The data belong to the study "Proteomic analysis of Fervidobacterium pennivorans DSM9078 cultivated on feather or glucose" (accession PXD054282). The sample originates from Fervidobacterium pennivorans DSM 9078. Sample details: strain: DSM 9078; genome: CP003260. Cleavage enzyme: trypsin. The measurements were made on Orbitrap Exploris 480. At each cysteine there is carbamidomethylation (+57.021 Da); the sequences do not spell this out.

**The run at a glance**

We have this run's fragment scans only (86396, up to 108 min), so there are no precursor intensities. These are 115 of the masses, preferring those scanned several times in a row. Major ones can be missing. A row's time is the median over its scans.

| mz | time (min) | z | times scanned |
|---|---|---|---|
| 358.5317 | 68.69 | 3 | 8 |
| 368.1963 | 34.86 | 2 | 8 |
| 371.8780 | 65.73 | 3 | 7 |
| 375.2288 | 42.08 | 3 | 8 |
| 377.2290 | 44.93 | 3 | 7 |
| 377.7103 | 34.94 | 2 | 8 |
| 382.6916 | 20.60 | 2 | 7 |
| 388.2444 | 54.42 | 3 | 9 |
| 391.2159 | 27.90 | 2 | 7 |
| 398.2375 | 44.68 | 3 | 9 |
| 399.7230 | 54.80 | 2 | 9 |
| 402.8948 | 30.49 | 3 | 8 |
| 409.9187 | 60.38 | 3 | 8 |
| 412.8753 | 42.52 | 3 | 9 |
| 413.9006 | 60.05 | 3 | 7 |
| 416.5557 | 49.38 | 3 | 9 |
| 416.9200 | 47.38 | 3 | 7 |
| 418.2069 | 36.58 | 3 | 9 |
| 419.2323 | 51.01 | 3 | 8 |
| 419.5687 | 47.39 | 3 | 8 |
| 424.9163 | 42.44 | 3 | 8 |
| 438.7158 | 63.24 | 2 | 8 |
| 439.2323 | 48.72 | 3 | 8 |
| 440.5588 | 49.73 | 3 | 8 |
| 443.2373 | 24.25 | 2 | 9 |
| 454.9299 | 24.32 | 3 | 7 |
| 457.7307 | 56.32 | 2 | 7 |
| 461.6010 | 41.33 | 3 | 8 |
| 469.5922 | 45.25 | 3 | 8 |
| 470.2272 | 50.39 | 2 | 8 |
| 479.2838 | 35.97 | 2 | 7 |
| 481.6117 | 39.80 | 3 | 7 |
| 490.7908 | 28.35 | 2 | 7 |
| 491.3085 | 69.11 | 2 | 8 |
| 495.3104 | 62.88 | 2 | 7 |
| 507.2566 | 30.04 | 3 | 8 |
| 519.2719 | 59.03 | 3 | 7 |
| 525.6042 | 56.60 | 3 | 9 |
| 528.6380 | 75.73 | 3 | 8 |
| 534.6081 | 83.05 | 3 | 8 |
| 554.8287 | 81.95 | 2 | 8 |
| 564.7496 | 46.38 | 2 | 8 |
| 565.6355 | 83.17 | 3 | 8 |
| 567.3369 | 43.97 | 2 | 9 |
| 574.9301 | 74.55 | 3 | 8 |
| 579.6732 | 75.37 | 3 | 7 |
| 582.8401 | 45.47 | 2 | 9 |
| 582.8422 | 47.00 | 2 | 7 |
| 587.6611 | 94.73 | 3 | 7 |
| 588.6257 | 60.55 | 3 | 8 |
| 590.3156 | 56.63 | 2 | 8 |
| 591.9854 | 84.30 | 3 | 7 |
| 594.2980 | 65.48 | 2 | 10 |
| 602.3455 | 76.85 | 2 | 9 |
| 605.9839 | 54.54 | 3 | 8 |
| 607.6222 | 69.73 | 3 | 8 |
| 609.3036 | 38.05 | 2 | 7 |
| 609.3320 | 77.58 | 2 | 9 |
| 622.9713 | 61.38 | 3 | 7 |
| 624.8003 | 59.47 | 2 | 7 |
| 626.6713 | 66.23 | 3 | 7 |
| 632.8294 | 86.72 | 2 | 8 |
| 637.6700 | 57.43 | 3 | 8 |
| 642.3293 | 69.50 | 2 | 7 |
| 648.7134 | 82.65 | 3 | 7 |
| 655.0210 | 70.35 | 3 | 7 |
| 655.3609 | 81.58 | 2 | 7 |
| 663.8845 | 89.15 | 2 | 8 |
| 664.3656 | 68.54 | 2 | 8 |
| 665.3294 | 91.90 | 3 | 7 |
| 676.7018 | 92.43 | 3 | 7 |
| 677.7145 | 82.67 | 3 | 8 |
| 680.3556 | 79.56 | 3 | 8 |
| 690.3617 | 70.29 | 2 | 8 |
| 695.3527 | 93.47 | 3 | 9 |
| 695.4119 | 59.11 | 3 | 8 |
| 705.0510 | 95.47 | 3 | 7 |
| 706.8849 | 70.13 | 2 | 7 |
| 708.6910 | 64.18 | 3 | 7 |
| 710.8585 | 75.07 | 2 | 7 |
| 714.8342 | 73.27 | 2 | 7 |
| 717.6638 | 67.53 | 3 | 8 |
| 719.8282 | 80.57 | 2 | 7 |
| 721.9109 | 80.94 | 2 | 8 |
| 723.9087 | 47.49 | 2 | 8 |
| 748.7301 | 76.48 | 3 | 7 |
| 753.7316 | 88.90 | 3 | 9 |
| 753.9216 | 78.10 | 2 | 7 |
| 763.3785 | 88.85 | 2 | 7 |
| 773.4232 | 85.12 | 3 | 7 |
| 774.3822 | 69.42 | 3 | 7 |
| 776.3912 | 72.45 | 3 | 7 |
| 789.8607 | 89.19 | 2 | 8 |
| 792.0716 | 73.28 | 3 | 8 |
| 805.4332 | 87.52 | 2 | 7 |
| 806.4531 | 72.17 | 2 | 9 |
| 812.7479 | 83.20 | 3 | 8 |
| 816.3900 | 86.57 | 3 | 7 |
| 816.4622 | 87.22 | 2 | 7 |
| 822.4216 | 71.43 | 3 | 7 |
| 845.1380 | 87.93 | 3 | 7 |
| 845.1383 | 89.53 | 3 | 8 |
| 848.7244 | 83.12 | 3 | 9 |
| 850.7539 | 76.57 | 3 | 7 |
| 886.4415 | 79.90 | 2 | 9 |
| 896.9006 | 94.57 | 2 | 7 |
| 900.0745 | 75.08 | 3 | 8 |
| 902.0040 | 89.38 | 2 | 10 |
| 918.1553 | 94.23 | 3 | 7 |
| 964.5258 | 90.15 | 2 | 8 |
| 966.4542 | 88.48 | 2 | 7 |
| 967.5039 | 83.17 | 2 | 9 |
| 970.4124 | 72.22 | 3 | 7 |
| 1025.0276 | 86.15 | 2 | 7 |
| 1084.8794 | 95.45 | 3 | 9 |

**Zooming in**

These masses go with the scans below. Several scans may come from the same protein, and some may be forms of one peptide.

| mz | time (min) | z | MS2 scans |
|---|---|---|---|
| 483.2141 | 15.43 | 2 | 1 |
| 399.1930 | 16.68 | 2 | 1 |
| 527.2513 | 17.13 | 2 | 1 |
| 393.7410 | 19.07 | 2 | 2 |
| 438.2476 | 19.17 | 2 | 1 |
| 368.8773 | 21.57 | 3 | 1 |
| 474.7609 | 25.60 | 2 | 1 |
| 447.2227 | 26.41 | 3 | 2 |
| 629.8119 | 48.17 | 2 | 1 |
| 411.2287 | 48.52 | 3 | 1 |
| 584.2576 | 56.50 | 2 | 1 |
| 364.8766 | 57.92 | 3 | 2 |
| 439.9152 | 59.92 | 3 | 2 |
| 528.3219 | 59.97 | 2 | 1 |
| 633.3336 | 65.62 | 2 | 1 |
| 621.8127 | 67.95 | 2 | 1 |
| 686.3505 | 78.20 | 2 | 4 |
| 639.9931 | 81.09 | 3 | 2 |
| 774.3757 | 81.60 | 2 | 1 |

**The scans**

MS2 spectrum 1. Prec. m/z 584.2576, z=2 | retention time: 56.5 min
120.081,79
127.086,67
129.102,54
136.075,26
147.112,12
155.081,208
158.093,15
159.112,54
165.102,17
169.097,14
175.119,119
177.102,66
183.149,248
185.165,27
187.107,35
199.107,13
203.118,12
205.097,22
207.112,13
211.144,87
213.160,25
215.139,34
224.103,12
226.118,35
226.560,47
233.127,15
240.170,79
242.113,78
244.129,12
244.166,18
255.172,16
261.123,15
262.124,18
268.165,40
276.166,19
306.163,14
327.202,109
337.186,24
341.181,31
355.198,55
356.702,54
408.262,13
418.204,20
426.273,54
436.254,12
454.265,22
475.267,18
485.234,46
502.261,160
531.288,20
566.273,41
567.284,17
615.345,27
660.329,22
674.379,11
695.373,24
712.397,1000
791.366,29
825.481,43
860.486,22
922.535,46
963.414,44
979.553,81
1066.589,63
Potential peptides: {"GFGDMELGEGR": "highly likely, 90%"}
Ions assigned:
* 120.08 = Imm-F
* 158.09 = y(1)-NH3
* 175.12 = y(1)
* 177.10 = a(2)
* 205.10 = b(2)
* 418.20 = y(4)
* 531.29 = y(5)
* 660.33 = y(6)
* 791.37 = y(7)
* 963.41 = y(9)

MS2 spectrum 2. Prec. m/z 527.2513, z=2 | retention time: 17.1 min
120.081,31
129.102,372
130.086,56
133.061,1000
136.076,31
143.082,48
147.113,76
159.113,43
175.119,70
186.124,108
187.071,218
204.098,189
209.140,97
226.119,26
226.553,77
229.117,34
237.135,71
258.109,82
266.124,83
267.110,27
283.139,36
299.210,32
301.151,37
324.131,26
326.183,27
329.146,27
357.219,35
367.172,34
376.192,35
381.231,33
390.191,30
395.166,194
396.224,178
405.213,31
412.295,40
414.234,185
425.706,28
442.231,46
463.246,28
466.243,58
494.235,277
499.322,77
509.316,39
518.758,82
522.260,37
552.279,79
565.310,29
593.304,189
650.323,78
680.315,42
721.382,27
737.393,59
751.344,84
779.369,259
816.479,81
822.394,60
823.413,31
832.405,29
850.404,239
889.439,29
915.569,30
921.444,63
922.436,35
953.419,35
Potential peptides: {"AGHEVVGEAAN": "almost certain, 99%"}
Ions assigned:
* 133.06 = y(1)
* 143.08 = int(AA)
* 187.07 = y(2)-NH3
* 204.10 = y(2)
* 229.12 = int(EV)
* 258.11 = y(3)-NH3
* 266.12 = b(3)
* 267.11 = int(HE)
* 324.13 = int(GHE)
* 329.15 = int(GEAA)
* 367.17 = a(4)
* 390.19 = b(8)²⁺
* 395.17 = b(4)
* 425.71 = b(9)²⁺
* 466.24 = a(5)
* 494.24 = b(5)
* 565.31 = a(6)
* 593.30 = b(6)
* 650.32 = b(7)
* 779.37 = b(8)
* 850.40 = b(9)
* 921.44 = b(10)

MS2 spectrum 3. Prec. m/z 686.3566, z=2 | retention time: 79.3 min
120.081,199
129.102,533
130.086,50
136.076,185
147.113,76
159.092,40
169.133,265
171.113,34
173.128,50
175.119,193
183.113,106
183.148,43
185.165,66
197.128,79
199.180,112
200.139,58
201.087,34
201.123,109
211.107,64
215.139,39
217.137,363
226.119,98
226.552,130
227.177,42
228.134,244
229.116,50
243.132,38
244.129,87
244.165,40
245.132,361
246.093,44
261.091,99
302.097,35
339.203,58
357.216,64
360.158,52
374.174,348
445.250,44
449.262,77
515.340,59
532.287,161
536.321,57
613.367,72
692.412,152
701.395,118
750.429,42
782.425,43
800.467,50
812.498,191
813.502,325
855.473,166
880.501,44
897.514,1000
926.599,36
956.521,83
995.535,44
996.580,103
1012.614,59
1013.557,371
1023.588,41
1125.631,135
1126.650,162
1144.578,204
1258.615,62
Potential peptides: {"INMGTYGVFTIR": "almost certain, 99%"}
Ions assigned:
* 120.08 = Imm-F
* 136.08 = Imm-Y
* 175.12 = y(1)
* 200.14 = a(2)
* 211.11 = b(2)-NH3
* 228.13 = b(2)
* 536.32 = y(4)
* 692.41 = y(6)
* 855.47 = y(7)
* 956.52 = y(8)
* 995.54 = y(9)-H2O
* 1013.56 = y(9)
* 1144.58 = y(10)
* 1258.62 = y(11)
Likely co-fragmented peptide: IMEVPVGEGLLGR (2+), giving b(2) 245.13, b(3) 374.17, y(7) 701.40, y(8) 800.47, y(9) 897.51, y(10) 996.58, y(11) 1125.63

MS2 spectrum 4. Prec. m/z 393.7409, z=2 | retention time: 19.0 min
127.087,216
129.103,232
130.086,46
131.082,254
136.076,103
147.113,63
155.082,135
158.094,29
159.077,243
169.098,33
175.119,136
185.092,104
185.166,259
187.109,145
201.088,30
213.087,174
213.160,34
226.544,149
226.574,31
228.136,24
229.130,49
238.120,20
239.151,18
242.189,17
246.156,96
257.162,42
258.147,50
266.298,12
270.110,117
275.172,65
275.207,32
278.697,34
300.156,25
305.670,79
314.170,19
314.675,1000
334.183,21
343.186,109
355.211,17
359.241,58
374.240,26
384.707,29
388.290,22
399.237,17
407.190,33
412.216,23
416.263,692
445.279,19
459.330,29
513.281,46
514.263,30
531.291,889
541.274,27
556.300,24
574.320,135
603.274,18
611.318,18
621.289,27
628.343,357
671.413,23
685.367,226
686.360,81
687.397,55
Potential peptides: {"VIEAVQK": "highly likely, 90%"}
Ions assigned:
* 129.10 = y(1)-H2O
* 130.09 = y(1)-NH3
* 147.11 = y(1)
* 185.17 = a(2)
* 213.16 = b(2)
* 257.16 = y(2)-H2O
* 258.15 = y(2)-NH3
* 275.17 = y(2)
* 374.24 = y(3)
* 445.28 = y(4)
* 574.32 = y(5)
Likely co-fragmented peptide: TGPDGIAR (2+), giving b(2) 159.08, y(1) 175.12, y(2) 246.16, y(3) 359.24, y(4) 416.26, y(5) 531.29, y(6) 628.34, y(7) 685.37

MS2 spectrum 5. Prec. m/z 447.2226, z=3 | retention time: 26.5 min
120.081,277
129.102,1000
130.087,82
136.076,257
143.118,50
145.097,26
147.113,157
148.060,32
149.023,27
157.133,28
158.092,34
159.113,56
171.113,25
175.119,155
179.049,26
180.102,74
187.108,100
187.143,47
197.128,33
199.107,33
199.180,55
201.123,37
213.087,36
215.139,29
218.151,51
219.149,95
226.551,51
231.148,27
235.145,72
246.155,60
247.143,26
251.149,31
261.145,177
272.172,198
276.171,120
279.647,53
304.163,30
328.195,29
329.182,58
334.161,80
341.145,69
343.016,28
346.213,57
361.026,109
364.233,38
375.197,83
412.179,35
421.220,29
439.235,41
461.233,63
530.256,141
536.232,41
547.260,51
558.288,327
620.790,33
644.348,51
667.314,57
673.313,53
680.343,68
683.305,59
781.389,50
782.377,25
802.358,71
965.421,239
Potential peptides: {"VFKYEDPDQAK": "almost certain, 99%"}
Ions assigned:
* 120.08 = Imm-F
* 129.10 = y(1)-H2O
* 130.09 = y(1)-NH3
* 136.08 = Imm-Y
* 147.11 = y(1)
* 201.12 = y(2)-NH3
* 218.15 = y(2)
* 219.15 = a(2)
* 247.14 = b(2)
* 261.15 = b(4)-NH3²⁺
* 279.65 = y(5)²⁺
* 328.20 = y(3)-H2O
* 329.18 = y(3)-NH3
* 341.15 = int(PDQ)
* 346.21 = y(3)
* 439.24 = int(FKY)
* 461.23 = y(4)
* 536.23 = int(KYED)
* 547.26 = y(9)²⁺
* 558.29 = y(5)
* 620.79 = y(10)²⁺
* 673.31 = y(6)
* 782.38 = b(6)
* 802.36 = y(7)
* 965.42 = y(8)

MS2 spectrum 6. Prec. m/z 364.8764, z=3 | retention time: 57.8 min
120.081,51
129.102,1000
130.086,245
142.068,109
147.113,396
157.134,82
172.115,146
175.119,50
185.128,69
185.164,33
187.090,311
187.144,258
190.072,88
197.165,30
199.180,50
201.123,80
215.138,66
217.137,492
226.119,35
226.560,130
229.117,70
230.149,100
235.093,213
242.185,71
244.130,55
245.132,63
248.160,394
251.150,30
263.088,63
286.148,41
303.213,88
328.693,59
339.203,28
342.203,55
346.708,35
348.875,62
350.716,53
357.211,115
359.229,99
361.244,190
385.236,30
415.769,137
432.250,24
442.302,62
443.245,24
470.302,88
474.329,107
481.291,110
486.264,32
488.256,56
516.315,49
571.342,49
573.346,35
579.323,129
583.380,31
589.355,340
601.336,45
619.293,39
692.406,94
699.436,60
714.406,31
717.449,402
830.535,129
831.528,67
Potential peptides: {"MMLKDILTK": "almost certain, 99%"}
Ions assigned:
* 129.10 = y(1)-H2O
* 130.09 = y(1)-NH3
* 147.11 = y(1)
* 187.14 = int(LT-CO)
* 201.12 = int(DI-CO)
* 215.14 = int(LT)
* 217.14 = int(ML-CO)
* 229.12 = int(DI)
* 230.15 = y(2)-H2O
* 235.09 = a(2)
* 242.19 = int(LK)
* 244.13 = int(KD)
* 245.13 = int(ML)
* 248.16 = y(2)
* 263.09 = b(2)
* 342.20 = int(DIL)
* 350.72 = y(6)-NH3²⁺
* 357.21 = int(LKD)
* 359.23 = y(6)²⁺
* 361.24 = y(3)
* 415.77 = y(7)²⁺
* 474.33 = y(4)
* 481.29 = y(8)²⁺
* 488.26 = int(MLKD)
* 571.34 = y(5)-H2O
* 589.36 = y(5)
* 619.29 = b(5)
* 699.44 = y(6)-H2O
* 717.45 = y(6)
* 830.54 = y(7)

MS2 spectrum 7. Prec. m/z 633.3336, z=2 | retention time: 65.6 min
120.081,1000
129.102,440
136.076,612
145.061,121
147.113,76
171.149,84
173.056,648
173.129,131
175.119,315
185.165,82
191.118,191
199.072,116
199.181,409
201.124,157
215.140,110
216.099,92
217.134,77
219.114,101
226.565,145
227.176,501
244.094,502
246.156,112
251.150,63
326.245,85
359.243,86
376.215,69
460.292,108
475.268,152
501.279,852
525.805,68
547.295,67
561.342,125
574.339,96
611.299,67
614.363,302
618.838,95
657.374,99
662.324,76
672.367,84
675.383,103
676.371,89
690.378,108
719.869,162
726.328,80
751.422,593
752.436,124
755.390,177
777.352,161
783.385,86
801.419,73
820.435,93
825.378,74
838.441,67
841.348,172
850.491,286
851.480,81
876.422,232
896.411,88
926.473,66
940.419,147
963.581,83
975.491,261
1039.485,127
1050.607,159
Potential peptides: {"ILVVDDAAFM(ox)R": "almost certain, 99%"}
Ions assigned:
* 120.08 = Imm-F
* 175.12 = y(1)
* 199.18 = a(2)
* 227.18 = b(2)
* 326.25 = b(3)
* 611.30 = y(5)
* 662.32 = y(6)-CH4SO
* 726.33 = y(6)
* 777.35 = y(7)-CH4SO
* 841.35 = y(7)
* 876.42 = y(8)-CH4SO
* 940.42 = y(8)
* 975.49 = y(9)-CH4SO
* 1039.49 = y(9)
Likely co-fragmented peptide: DGAFASDGESLVHIPASAR (3+), giving b(2) 173.06, b(3) 244.09, y(2) 246.16, y(5) 501.28, y(6) 614.36, y(7) 751.42, y(8) 850.49, y(9) 963.58, y(10) 1050.61

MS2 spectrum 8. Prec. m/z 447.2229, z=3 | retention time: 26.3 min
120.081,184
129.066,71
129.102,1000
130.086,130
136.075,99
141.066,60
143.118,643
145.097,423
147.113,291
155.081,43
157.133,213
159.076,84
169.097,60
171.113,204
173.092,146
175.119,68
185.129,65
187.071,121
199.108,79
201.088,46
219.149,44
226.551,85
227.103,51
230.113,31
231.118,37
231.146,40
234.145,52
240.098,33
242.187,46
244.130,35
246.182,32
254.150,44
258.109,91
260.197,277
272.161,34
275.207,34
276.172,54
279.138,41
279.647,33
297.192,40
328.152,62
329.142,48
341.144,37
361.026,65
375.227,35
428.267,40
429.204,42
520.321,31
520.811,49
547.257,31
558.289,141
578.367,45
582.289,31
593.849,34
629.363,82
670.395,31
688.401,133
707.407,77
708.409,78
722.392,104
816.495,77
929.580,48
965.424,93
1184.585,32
Same precursor as scan 5 and at about the same time. Shared peaks include scan 5's y(1), y(5), y(5)²⁺, y(8) and y(9)²⁺.
Potential peptides: {"VFKYEDPDQAK": "almost certain, 99%"}
Ions assigned:
* 120.08 = Imm-F
* 129.10 = y(1)-H2O
* 130.09 = y(1)-NH3
* 136.08 = Imm-Y
* 147.11 = y(1)
* 219.15 = a(2)
* 231.12 = y(4)²⁺
* 279.65 = y(5)²⁺
* 328.15 = y(6)-H2O²⁺
* 547.26 = y(9)²⁺
* 558.29 = y(5)
* 965.42 = y(8)

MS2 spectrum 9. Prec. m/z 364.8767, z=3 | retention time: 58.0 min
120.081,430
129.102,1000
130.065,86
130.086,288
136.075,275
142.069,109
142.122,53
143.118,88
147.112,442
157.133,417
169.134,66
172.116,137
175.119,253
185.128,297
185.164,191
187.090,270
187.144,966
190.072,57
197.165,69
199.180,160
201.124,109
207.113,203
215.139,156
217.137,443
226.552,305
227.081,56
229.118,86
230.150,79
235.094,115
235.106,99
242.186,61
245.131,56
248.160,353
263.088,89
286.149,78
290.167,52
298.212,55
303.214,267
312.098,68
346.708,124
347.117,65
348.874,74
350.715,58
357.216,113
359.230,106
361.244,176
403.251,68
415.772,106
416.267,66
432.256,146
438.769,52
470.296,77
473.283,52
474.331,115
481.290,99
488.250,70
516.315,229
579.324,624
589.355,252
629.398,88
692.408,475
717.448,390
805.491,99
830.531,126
The same precursor as scan 6 and at about the same time. The peaks in common include scan 6's y(3), y(4), y(5), y(6), y(6)²⁺, y(7), y(7)²⁺ and y(8)²⁺.
Potential peptides: {"MMLKDILTK": "almost certain, 99%"}
Ions assigned:
* 129.10 = y(1)-H2O
* 130.09 = y(1)-NH3
* 147.11 = y(1)
* 230.15 = y(2)-H2O
* 235.09 = a(2)
* 248.16 = y(2)
* 263.09 = b(2)
* 350.72 = y(6)-NH3²⁺
* 359.23 = y(6)²⁺
* 361.24 = y(3)
* 415.77 = y(7)²⁺
* 470.30 = int(LKDI)
* 474.33 = y(4)
* 481.29 = y(8)²⁺
* 488.25 = int(MLKD)
* 589.36 = y(5)
* 717.45 = y(6)
* 830.53 = y(7)

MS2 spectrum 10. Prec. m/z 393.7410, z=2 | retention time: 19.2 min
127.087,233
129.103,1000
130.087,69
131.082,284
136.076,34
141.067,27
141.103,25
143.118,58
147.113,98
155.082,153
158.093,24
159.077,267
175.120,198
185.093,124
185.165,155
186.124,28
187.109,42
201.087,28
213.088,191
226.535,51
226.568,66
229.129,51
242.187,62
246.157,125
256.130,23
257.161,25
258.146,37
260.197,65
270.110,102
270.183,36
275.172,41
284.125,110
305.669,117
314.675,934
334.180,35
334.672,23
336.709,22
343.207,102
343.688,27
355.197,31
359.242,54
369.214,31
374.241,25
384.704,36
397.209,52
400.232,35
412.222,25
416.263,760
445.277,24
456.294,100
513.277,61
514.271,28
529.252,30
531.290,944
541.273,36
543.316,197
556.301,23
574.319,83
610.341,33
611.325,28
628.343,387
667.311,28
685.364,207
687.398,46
The same precursor as scan 4 and at about the same time. Shared peaks include scan 4's y(1), y(2), y(3), y(4) and y(5).
Potential peptides: {"VIEAVQK": "highly likely, 90%"}
Ions assigned:
* 129.10 = y(1)-H2O
* 130.09 = y(1)-NH3
* 147.11 = y(1)
* 185.17 = a(2)
* 257.16 = y(2)-H2O
* 258.15 = y(2)-NH3
* 275.17 = y(2)
* 374.24 = y(3)
* 445.28 = y(4)
* 574.32 = y(5)
* 687.40 = y(6)
Likely co-fragmented peptide: TGPDGIAR (2+), giving b(2) 159.08, y(1) 175.12, y(2) 246.16, b(3) 256.13, y(3) 359.24, y(4) 416.26, y(5) 531.29, y(6) 628.34, y(7) 685.36

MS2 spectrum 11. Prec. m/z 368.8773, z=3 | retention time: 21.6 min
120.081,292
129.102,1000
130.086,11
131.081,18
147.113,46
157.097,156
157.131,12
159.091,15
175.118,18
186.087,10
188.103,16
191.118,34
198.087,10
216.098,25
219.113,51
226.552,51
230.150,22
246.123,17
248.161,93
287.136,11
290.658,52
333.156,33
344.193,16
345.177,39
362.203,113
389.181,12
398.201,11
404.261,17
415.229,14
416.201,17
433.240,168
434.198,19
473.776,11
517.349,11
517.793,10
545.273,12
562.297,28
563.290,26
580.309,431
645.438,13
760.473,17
Potential peptides: {"ASWDKITKR": "highly likely, 90%"}
Ions assigned:
* 131.08 = a(2)
* 159.09 = Imm-W
* 175.12 = y(1)
* 404.26 = y(3)
* 473.78 = y(7)²⁺
* 517.35 = y(4)
* 645.44 = y(5)
* 760.47 = y(6)

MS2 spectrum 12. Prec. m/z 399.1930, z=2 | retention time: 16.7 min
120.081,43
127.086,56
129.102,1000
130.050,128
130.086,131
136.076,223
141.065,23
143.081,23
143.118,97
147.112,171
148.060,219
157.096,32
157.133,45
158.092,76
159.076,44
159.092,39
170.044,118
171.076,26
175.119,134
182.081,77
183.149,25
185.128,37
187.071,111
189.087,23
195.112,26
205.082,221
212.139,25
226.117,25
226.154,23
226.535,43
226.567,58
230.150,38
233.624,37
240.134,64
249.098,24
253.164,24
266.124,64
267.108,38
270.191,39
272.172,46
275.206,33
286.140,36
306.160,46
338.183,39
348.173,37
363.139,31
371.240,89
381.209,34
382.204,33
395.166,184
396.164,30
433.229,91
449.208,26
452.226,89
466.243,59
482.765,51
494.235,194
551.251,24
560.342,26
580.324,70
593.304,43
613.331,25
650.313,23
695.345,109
Against scan 2, this peptide measures about 256.12 Da lighter. Recurring here: that scan's b(3), b(4), b(5) and b(6).
Potential peptides: {"AGHEVVGE": "almost certain, 98%"}
Ions assigned:
* 130.05 = y(1)-H2O
* 148.06 = y(1)
* 187.07 = y(2)-H2O
* 205.08 = y(2)
* 266.12 = b(3)
* 286.14 = y(3)-H2O
* 395.17 = b(4)
* 466.24 = a(5)
* 494.24 = b(5)
* 593.30 = b(6)

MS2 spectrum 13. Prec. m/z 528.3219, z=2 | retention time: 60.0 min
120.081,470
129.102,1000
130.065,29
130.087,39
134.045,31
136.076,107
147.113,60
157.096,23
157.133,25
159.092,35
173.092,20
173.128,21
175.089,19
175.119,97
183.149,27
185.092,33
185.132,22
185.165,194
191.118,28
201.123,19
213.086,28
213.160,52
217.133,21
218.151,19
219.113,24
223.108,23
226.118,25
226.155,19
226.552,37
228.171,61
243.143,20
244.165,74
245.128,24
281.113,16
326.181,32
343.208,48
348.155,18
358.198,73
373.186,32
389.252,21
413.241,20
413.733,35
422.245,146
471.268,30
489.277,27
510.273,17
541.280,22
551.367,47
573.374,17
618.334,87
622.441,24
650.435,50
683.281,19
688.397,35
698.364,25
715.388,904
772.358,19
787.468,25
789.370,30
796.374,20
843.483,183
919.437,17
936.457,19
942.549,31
Potential peptides: {"IVKPFQPAR": "almost certain, 99%"}
Ions assigned:
* 120.08 = Imm-F
* 175.12 = y(1)
* 185.17 = a(2)
* 213.16 = b(2)
* 217.13 = int(PF-CO)
* 226.12 = int(QP)
* 226.16 = int(KP)
* 228.17 = int(VK)
* 245.13 = int(PF)
* 326.18 = y(3)-NH3
* 343.21 = y(3)
* 358.20 = y(6)²⁺
* 373.19 = int(PFQ)
* 413.73 = y(7)-NH3²⁺
* 422.25 = y(7)²⁺
* 471.27 = y(4)
* 541.28 = int(PFQPA)
* 618.33 = y(5)
* 698.36 = y(6)-NH3
* 715.39 = y(6)
* 843.48 = y(7)
* 942.55 = y(8)

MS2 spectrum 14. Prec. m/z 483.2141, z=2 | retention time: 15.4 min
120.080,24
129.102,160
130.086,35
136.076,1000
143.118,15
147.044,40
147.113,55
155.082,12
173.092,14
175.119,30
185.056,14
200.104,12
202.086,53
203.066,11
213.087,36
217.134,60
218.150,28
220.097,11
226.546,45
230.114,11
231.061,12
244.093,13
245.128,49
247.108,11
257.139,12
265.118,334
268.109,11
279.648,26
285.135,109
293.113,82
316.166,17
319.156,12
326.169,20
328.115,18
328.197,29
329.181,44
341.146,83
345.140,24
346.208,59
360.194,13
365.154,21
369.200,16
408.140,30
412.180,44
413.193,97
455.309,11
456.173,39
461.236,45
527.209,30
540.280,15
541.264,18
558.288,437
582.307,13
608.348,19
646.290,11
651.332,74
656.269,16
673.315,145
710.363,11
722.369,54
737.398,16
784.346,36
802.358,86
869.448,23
Compared with scan 5, this peptide measures about 374.23 Da lighter. The peaks in common include that scan's y(1), y(2), y(3), y(4), y(5), y(5)²⁺, y(6) and y(7). Shifted by that mass: scan 5's b(6) to 408.14 (b(3) here).
Potential peptides: {"YEDPDQAK": "almost certain, 99%"}
Ions assigned:
* 129.10 = y(1)-H2O
* 130.09 = y(1)-NH3
* 136.08 = Imm-Y
* 147.11 = y(1)
* 200.10 = int(QA)
* 213.09 = int(DP)
* 218.15 = y(2)
* 244.09 = int(DQ)
* 265.12 = a(2)
* 279.65 = y(5)²⁺
* 293.11 = b(2)
* 328.12 = int(DPD)
* 328.20 = y(3)-H2O
* 329.18 = y(3)-NH3
* 341.15 = int(PDQ)
* 346.21 = y(3)
* 408.14 = b(3)
* 412.18 = int(PDQA)
* 456.17 = int(DPDQ)
* 461.24 = y(4)
* 540.28 = y(5)-H2O
* 541.26 = y(5)-NH3
* 558.29 = y(5)
* 673.32 = y(6)
* 784.35 = y(7)-H2O
* 802.36 = y(7)

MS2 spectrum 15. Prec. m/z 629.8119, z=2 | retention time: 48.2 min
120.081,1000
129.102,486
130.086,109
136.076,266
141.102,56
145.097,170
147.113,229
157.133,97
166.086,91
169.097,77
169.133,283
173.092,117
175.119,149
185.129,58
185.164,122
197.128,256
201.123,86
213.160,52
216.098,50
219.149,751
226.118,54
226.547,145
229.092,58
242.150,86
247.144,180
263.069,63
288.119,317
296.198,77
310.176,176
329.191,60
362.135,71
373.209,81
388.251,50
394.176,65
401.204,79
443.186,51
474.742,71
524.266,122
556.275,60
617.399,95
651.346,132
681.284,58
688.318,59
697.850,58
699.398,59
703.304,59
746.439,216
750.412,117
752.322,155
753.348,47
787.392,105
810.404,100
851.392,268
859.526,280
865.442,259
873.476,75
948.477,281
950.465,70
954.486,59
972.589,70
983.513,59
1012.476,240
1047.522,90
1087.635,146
Potential peptides: {"FVM(ox)DVNNIYK": "almost certain, 99%"}
Ions assigned:
* 120.08 = Imm-F
* 129.10 = y(1)-H2O
* 130.09 = y(1)-NH3
* 136.08 = Imm-Y
* 147.11 = y(1)
* 219.15 = a(2)
* 247.14 = b(2)
* 310.18 = y(2)
* 362.14 = int(VM(ox)D)
* 394.18 = b(3)
* 443.19 = int(DVNN)
* 556.28 = y(9)²⁺
* 651.35 = y(5)
* 750.41 = y(6)
* 865.44 = y(7)
* 948.48 = y(8)-CH4SO
* 1012.48 = y(8)

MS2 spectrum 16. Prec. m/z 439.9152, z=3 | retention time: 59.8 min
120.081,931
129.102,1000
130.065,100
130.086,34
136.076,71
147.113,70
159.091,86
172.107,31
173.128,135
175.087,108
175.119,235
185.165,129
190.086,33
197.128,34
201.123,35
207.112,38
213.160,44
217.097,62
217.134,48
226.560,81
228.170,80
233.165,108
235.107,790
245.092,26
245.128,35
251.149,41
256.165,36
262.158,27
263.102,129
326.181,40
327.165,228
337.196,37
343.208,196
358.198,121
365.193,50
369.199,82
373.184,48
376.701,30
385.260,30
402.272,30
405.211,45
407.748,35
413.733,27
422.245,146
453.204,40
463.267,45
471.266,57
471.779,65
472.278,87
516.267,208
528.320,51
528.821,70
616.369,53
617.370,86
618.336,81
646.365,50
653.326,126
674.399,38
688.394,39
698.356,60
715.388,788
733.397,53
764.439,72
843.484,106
Relative to scan 13, the neutral mass is about 262.09 Da heavier. Shared peaks include scan 13's y(1), y(3), y(4), y(5), y(6), y(6)²⁺, y(7) and y(7)²⁺.
Potential peptides: {"DFIVKPFQPAR": "almost certain, 99%"}
Ions assigned:
* 120.08 = Imm-F
* 172.11 = y(3)²⁺
* 175.12 = y(1)
* 185.17 = int(IV-CO)
* 213.16 = int(IV)
* 217.13 = int(PF-CO)
* 228.17 = int(VK)
* 235.11 = a(2)
* 245.09 = b(2)-H2O
* 245.13 = int(PF)
* 263.10 = b(2)
* 326.18 = y(3)-NH3
* 343.21 = y(3)
* 358.20 = y(6)²⁺
* 373.18 = int(PFQ)
* 413.73 = y(7)-NH3²⁺
* 422.25 = y(7)²⁺
* 463.27 = y(8)-NH3²⁺
* 471.27 = y(4)
* 471.78 = y(8)²⁺
* 528.32 = y(9)²⁺
* 618.34 = y(5)
* 698.36 = y(6)-NH3
* 715.39 = y(6)
* 843.48 = y(7)

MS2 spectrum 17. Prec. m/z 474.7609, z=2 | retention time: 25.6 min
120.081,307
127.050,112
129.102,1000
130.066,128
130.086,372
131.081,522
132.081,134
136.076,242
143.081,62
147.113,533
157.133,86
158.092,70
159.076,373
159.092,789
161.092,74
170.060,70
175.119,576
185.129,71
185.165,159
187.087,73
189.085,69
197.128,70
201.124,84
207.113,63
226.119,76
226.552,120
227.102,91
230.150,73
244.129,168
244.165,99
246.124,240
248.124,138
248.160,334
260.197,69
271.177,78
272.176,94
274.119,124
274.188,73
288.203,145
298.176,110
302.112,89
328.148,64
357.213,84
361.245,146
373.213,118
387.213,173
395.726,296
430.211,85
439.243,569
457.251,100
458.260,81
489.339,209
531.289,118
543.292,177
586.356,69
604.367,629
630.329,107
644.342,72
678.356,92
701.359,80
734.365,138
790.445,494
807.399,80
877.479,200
Compared with scan 11, the neutral mass is about 156.10 Da lighter. Moved by the same mass, divided by the ion's charge: that scan's y(3) to 248.16 (y(2) here), y(4) to 361.25 (y(3) here), y(5) to 489.34 (y(4) here), y(6) to 604.37 (y(5) here), y(7)²⁺ to 395.73 (y(6)²⁺ here).
Potential peptides: {"ASWDKITK": "almost certain, 99%"}
Ions assigned:
* 129.10 = y(1)-H2O
* 130.09 = y(1)-NH3
* 131.08 = a(2)
* 147.11 = y(1)
* 159.08 = b(2)
* 159.09 = Imm-W
* 230.15 = y(2)-H2O
* 244.13 = int(DK)
* 246.12 = int(SW-CO)
* 248.16 = y(2)
* 274.12 = int(SW)
* 302.11 = int(WD)
* 357.21 = int(DKI)
* 361.25 = y(3)
* 387.21 = y(6)-NH3²⁺
* 395.73 = y(6)²⁺
* 430.21 = int(WDK)
* 439.24 = y(7)²⁺
* 458.26 = int(DKIT)
* 489.34 = y(4)
* 543.29 = int(WDKI)
* 586.36 = y(5)-H2O
* 604.37 = y(5)
* 701.36 = b(6)
* 790.45 = y(6)
* 877.48 = y(7)

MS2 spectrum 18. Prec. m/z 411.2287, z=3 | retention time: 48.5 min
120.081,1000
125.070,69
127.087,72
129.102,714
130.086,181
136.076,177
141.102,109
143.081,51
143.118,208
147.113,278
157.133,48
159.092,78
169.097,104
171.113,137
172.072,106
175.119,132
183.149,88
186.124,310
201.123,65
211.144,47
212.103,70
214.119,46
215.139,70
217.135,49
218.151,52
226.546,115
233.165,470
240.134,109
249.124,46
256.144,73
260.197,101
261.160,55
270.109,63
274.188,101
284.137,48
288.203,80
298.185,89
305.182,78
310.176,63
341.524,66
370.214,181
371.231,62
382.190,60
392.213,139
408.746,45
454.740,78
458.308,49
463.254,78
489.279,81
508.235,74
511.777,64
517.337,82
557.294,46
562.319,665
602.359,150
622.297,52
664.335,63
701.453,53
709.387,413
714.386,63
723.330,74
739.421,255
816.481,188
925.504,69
Potential peptides: {"MNGIDAIKEIK": "highly likely, 85%"}
Ions assigned:
* 129.10 = y(1)-H2O
* 130.09 = y(1)-NH3
* 147.11 = y(1)
* 260.20 = y(2)
* 371.23 = y(3)-H2O
* 408.75 = y(7)²⁺
* 517.34 = y(4)
* 701.45 = y(6)
* 816.48 = y(7)

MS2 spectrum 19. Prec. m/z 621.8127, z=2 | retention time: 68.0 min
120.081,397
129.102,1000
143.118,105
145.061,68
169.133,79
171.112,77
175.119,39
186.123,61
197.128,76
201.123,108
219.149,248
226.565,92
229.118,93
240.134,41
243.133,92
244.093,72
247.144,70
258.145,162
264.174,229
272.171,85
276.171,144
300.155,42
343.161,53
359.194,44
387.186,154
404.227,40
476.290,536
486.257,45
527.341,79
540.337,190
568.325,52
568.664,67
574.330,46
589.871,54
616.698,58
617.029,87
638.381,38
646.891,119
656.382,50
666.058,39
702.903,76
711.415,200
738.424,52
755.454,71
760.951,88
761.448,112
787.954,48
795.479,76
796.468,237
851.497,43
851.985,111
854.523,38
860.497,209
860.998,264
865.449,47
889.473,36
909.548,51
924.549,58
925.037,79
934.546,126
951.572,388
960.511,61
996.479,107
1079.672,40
Compared with scan 15, this peptide measures about 16.00 Da lighter. The peaks in common include that scan's b(2) and y(7). Moved by the same mass: scan 15's y(8) to 996.48.
Potential peptides: {"FVMDVNNIYK": "about even, 60%"}
Ions assigned:
* 120.08 = Imm-F
* 129.10 = y(1)-H2O
* 219.15 = a(2)
* 247.14 = b(2)
* 865.45 = y(7)
* 996.48 = y(8)

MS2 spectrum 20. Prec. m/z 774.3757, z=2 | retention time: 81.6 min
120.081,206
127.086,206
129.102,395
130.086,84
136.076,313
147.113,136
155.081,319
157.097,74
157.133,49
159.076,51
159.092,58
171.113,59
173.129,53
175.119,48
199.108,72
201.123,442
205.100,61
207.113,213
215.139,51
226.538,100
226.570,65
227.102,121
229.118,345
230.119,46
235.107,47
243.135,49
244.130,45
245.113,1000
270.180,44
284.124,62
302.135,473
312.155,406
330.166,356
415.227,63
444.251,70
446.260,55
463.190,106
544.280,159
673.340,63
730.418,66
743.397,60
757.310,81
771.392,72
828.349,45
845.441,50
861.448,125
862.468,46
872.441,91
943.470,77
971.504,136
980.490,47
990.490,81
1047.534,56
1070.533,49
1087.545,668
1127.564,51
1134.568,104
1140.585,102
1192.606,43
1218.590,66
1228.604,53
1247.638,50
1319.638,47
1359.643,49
Potential peptides: {"DITMPEMNGIDAIK": "almost certain, 99%"}
Ions assigned:
* 129.10 = y(1)-H2O
* 130.09 = y(1)-NH3
* 147.11 = y(1)
* 201.12 = a(2)
* 229.12 = b(2)
* 312.16 = b(3)-H2O
* 330.17 = b(3)
* 446.26 = y(4)
* 544.28 = y(10)²⁺
* 730.42 = y(7)
* 861.45 = y(8)
* 990.49 = y(9)
* 1070.53 = y(10)-NH3
* 1087.55 = y(10)
* 1218.59 = y(11)
* 1319.64 = y(12)

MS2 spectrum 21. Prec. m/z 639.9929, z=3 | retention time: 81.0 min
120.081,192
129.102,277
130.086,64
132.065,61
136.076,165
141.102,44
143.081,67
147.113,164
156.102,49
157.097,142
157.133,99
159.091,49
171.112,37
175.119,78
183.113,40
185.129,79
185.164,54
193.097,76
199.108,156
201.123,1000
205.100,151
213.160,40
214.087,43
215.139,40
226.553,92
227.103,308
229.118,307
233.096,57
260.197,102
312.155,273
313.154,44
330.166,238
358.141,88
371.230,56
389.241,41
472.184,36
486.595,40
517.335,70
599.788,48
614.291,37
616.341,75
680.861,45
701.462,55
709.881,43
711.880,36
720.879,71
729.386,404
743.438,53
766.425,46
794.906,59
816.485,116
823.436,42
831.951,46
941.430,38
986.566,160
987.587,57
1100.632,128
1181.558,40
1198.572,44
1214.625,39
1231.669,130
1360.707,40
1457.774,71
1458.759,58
Compared with scan 20, the neutral mass is about 370.22 Da heavier. Shared peaks include scan 20's b(2), b(3) and y(1). Moved by the same mass: that scan's y(4) to 816.49 (y(7) here), y(7) to 1100.63 (y(10) here), y(8) to 1231.67 (y(11) here), y(9) to 1360.71 (y(12) here), y(10) to 1457.77 (y(13) here).
Potential peptides: {"DITMPEMNGIDAIKEIK": "almost certain, 99%"}
Ions assigned:
* 129.10 = y(1)-H2O
* 130.09 = y(1)-NH3
* 147.11 = y(1)
* 157.13 = int(AI-CO)
* 171.11 = int(GI)
* 185.13 = int(AI)
* 199.11 = int(PE-CO)
* 201.12 = a(2)
* 205.10 = int(TM-CO)
* 215.14 = int(IT)
* 227.10 = int(PE)
* 229.12 = b(2)
* 233.10 = int(TM)
* 260.20 = y(2)
* 312.16 = b(3)-H2O
* 330.17 = b(3)
* 358.14 = int(MPE)
* 371.23 = y(3)-H2O
* 389.24 = y(3)
* 472.18 = int(PEMN)
* 517.34 = y(4)
* 616.34 = y(11)²⁺
* 680.86 = y(12)²⁺
* 701.46 = y(6)
* 720.88 = y(13)-NH3²⁺
* 729.39 = y(13)²⁺
* 794.91 = y(14)²⁺
* 816.49 = y(7)
* 1100.63 = y(10)
* 1231.67 = y(11)
* 1360.71 = y(12)
* 1457.77 = y(13)

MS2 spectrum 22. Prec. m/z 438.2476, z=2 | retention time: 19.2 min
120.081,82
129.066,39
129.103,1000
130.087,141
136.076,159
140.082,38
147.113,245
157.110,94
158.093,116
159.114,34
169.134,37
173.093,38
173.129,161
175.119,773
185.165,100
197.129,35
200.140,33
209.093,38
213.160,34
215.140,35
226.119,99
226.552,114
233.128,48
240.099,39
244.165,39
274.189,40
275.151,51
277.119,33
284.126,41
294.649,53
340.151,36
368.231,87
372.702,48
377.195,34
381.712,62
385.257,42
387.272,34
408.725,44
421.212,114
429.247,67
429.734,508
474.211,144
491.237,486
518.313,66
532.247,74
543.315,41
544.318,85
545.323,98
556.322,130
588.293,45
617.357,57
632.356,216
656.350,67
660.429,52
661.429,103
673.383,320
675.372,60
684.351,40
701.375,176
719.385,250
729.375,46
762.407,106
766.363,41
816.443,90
Potential peptides: {"RYGNPLR": "almost certain, 99%"}
Ions assigned:
* 136.08 = Imm-Y
* 157.11 = y(1)-H2O
* 158.09 = y(1)-NH3
* 175.12 = y(1)
* 294.65 = b(5)²⁺
* 368.23 = y(3)-NH3
* 377.20 = b(3)
* 385.26 = y(3)
* 429.73 = p-NH3²⁺
* 474.21 = b(4)-NH3
* 491.24 = b(4)
* 556.32 = y(5)
* 588.29 = b(5)
* 673.38 = a(6)
* 684.35 = b(6)-NH3
* 701.38 = b(6)
* 719.39 = y(6)

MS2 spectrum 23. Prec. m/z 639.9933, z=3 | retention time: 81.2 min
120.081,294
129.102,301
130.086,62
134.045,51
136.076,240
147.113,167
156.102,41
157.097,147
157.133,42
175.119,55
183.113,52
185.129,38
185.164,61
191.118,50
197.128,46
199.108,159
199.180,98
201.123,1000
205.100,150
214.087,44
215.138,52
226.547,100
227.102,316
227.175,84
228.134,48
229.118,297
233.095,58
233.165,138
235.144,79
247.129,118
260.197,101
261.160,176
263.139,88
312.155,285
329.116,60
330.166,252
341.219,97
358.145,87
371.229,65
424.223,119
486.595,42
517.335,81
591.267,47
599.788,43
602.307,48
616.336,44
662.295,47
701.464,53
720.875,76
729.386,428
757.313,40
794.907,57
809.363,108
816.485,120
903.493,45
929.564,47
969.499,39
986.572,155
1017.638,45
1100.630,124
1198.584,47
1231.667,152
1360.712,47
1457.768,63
Same precursor as scan 21 and at about the same time. Recurring here: scan 21's y(7), y(10), y(11), y(11)²⁺, y(12), y(13), y(13)²⁺ and y(14)²⁺.
Potential peptides: {"DITMPEMNGIDAIKEIK": "almost certain, 99%"}
Ions assigned:
* 129.10 = y(1)-H2O
* 130.09 = y(1)-NH3
* 147.11 = y(1)
* 157.13 = int(AI-CO)
* 185.13 = int(AI)
* 197.13 = int(IT-H2O)
* 199.11 = int(PE-CO)
* 201.12 = a(2)
* 205.10 = int(TM-CO)
* 215.14 = int(IT)
* 227.10 = int(PE)
* 229.12 = b(2)
* 233.10 = int(TM)
* 260.20 = y(2)
* 312.16 = b(3)-H2O
* 330.17 = b(3)
* 358.15 = int(MPE)
* 371.23 = y(3)-H2O
* 517.34 = y(4)
* 616.34 = y(11)²⁺
* 720.88 = y(13)-NH3²⁺
* 729.39 = y(13)²⁺
* 794.91 = y(14)²⁺
* 816.49 = y(7)
* 929.56 = y(8)
* 1100.63 = y(10)
* 1231.67 = y(11)
* 1360.71 = y(12)
* 1457.77 = y(13)

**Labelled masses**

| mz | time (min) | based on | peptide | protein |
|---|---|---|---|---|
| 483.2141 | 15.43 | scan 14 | YEDPDQAK | DUF3242 domain-containing protein (H9UE66) |
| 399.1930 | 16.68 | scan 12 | AGHEVVGE | Response regulator with CheY-like receiver, AAA-type ATPase, and DNA-binding domains (H9UAS5) |
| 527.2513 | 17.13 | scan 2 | AGHEVVGEAAN | Response regulator with CheY-like receiver, AAA-type ATPase, and DNA-binding domains (H9UAS5) |
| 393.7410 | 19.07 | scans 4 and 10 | VIEAVQK | Response regulator with CheY-like receiver, AAA-type ATPase, and DNA-binding domains (H9UAS5) |
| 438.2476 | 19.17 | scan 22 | RYGNPLR | DUF3242 domain-containing protein (H9UE66) |
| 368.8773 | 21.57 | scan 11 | ASWDKITKR | DUF3242 domain-containing protein (H9UE66) |
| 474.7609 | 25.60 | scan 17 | ASWDKITK | DUF3242 domain-containing protein (H9UE66) |
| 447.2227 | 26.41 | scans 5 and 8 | VFKYEDPDQAK | DUF3242 domain-containing protein (H9UE66) |
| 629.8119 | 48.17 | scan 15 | FVM(ox)DVNNIYK | DUF3242 domain-containing protein (H9UE66) |
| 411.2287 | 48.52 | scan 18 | MNGIDAIKEIK | Response regulator with CheY-like receiver, AAA-type ATPase, and DNA-binding domains (H9UAS5) |
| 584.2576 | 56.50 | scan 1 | GFGDMELGEGR | DUF3242 domain-containing protein (H9UE66) |
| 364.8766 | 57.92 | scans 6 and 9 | MMLKDILTK | Response regulator with CheY-like receiver, AAA-type ATPase, and DNA-binding domains (H9UAS5) |
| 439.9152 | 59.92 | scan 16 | DFIVKPFQPAR | Response regulator with CheY-like receiver, AAA-type ATPase, and DNA-binding domains (H9UAS5) |
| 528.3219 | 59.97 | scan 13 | IVKPFQPAR | Response regulator with CheY-like receiver, AAA-type ATPase, and DNA-binding domains (H9UAS5) |
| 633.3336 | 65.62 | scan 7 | ILVVDDAAFM(ox)R | Response regulator with CheY-like receiver, AAA-type ATPase, and DNA-binding domains (H9UAS5) |
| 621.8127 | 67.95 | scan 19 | FVMDVNNIYK (uncertain) | DUF3242 domain-containing protein (H9UE66), if the peptide is right |
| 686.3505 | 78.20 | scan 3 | INMGTYGVFTIR | DUF3242 domain-containing protein (H9UE66) |
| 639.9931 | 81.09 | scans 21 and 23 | DITMPEMNGIDAIKEIK | Response regulator with CheY-like receiver, AAA-type ATPase, and DNA-binding domains (H9UAS5) |
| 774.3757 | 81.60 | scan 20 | DITMPEMNGIDAIK | Response regulator with CheY-like receiver, AAA-type ATPase, and DNA-binding domains (H9UAS5) |

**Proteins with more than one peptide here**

- Scans 1, 3, 5, 8, 11, 14, 15, 17 and 22: 8 peptides of DUF3242 domain-containing protein (Ferpe_1756, H9UE66). These scans cover residues 61-71, 84-109, 115-126 and 152-161 of its 167 residues. Scan 19 may belong here too.
- Scans 2, 4, 6, 7, 9, 10, 12, 13, 16, 18, 20, 21 and 23: 10 peptides of Response regulator with CheY-like receiver, AAA-type ATPase, and DNA-binding domains (Ferpe_0479, H9UAS5). These scans cover residues 4-34, 53-69 and 99-116 of its 119 residues.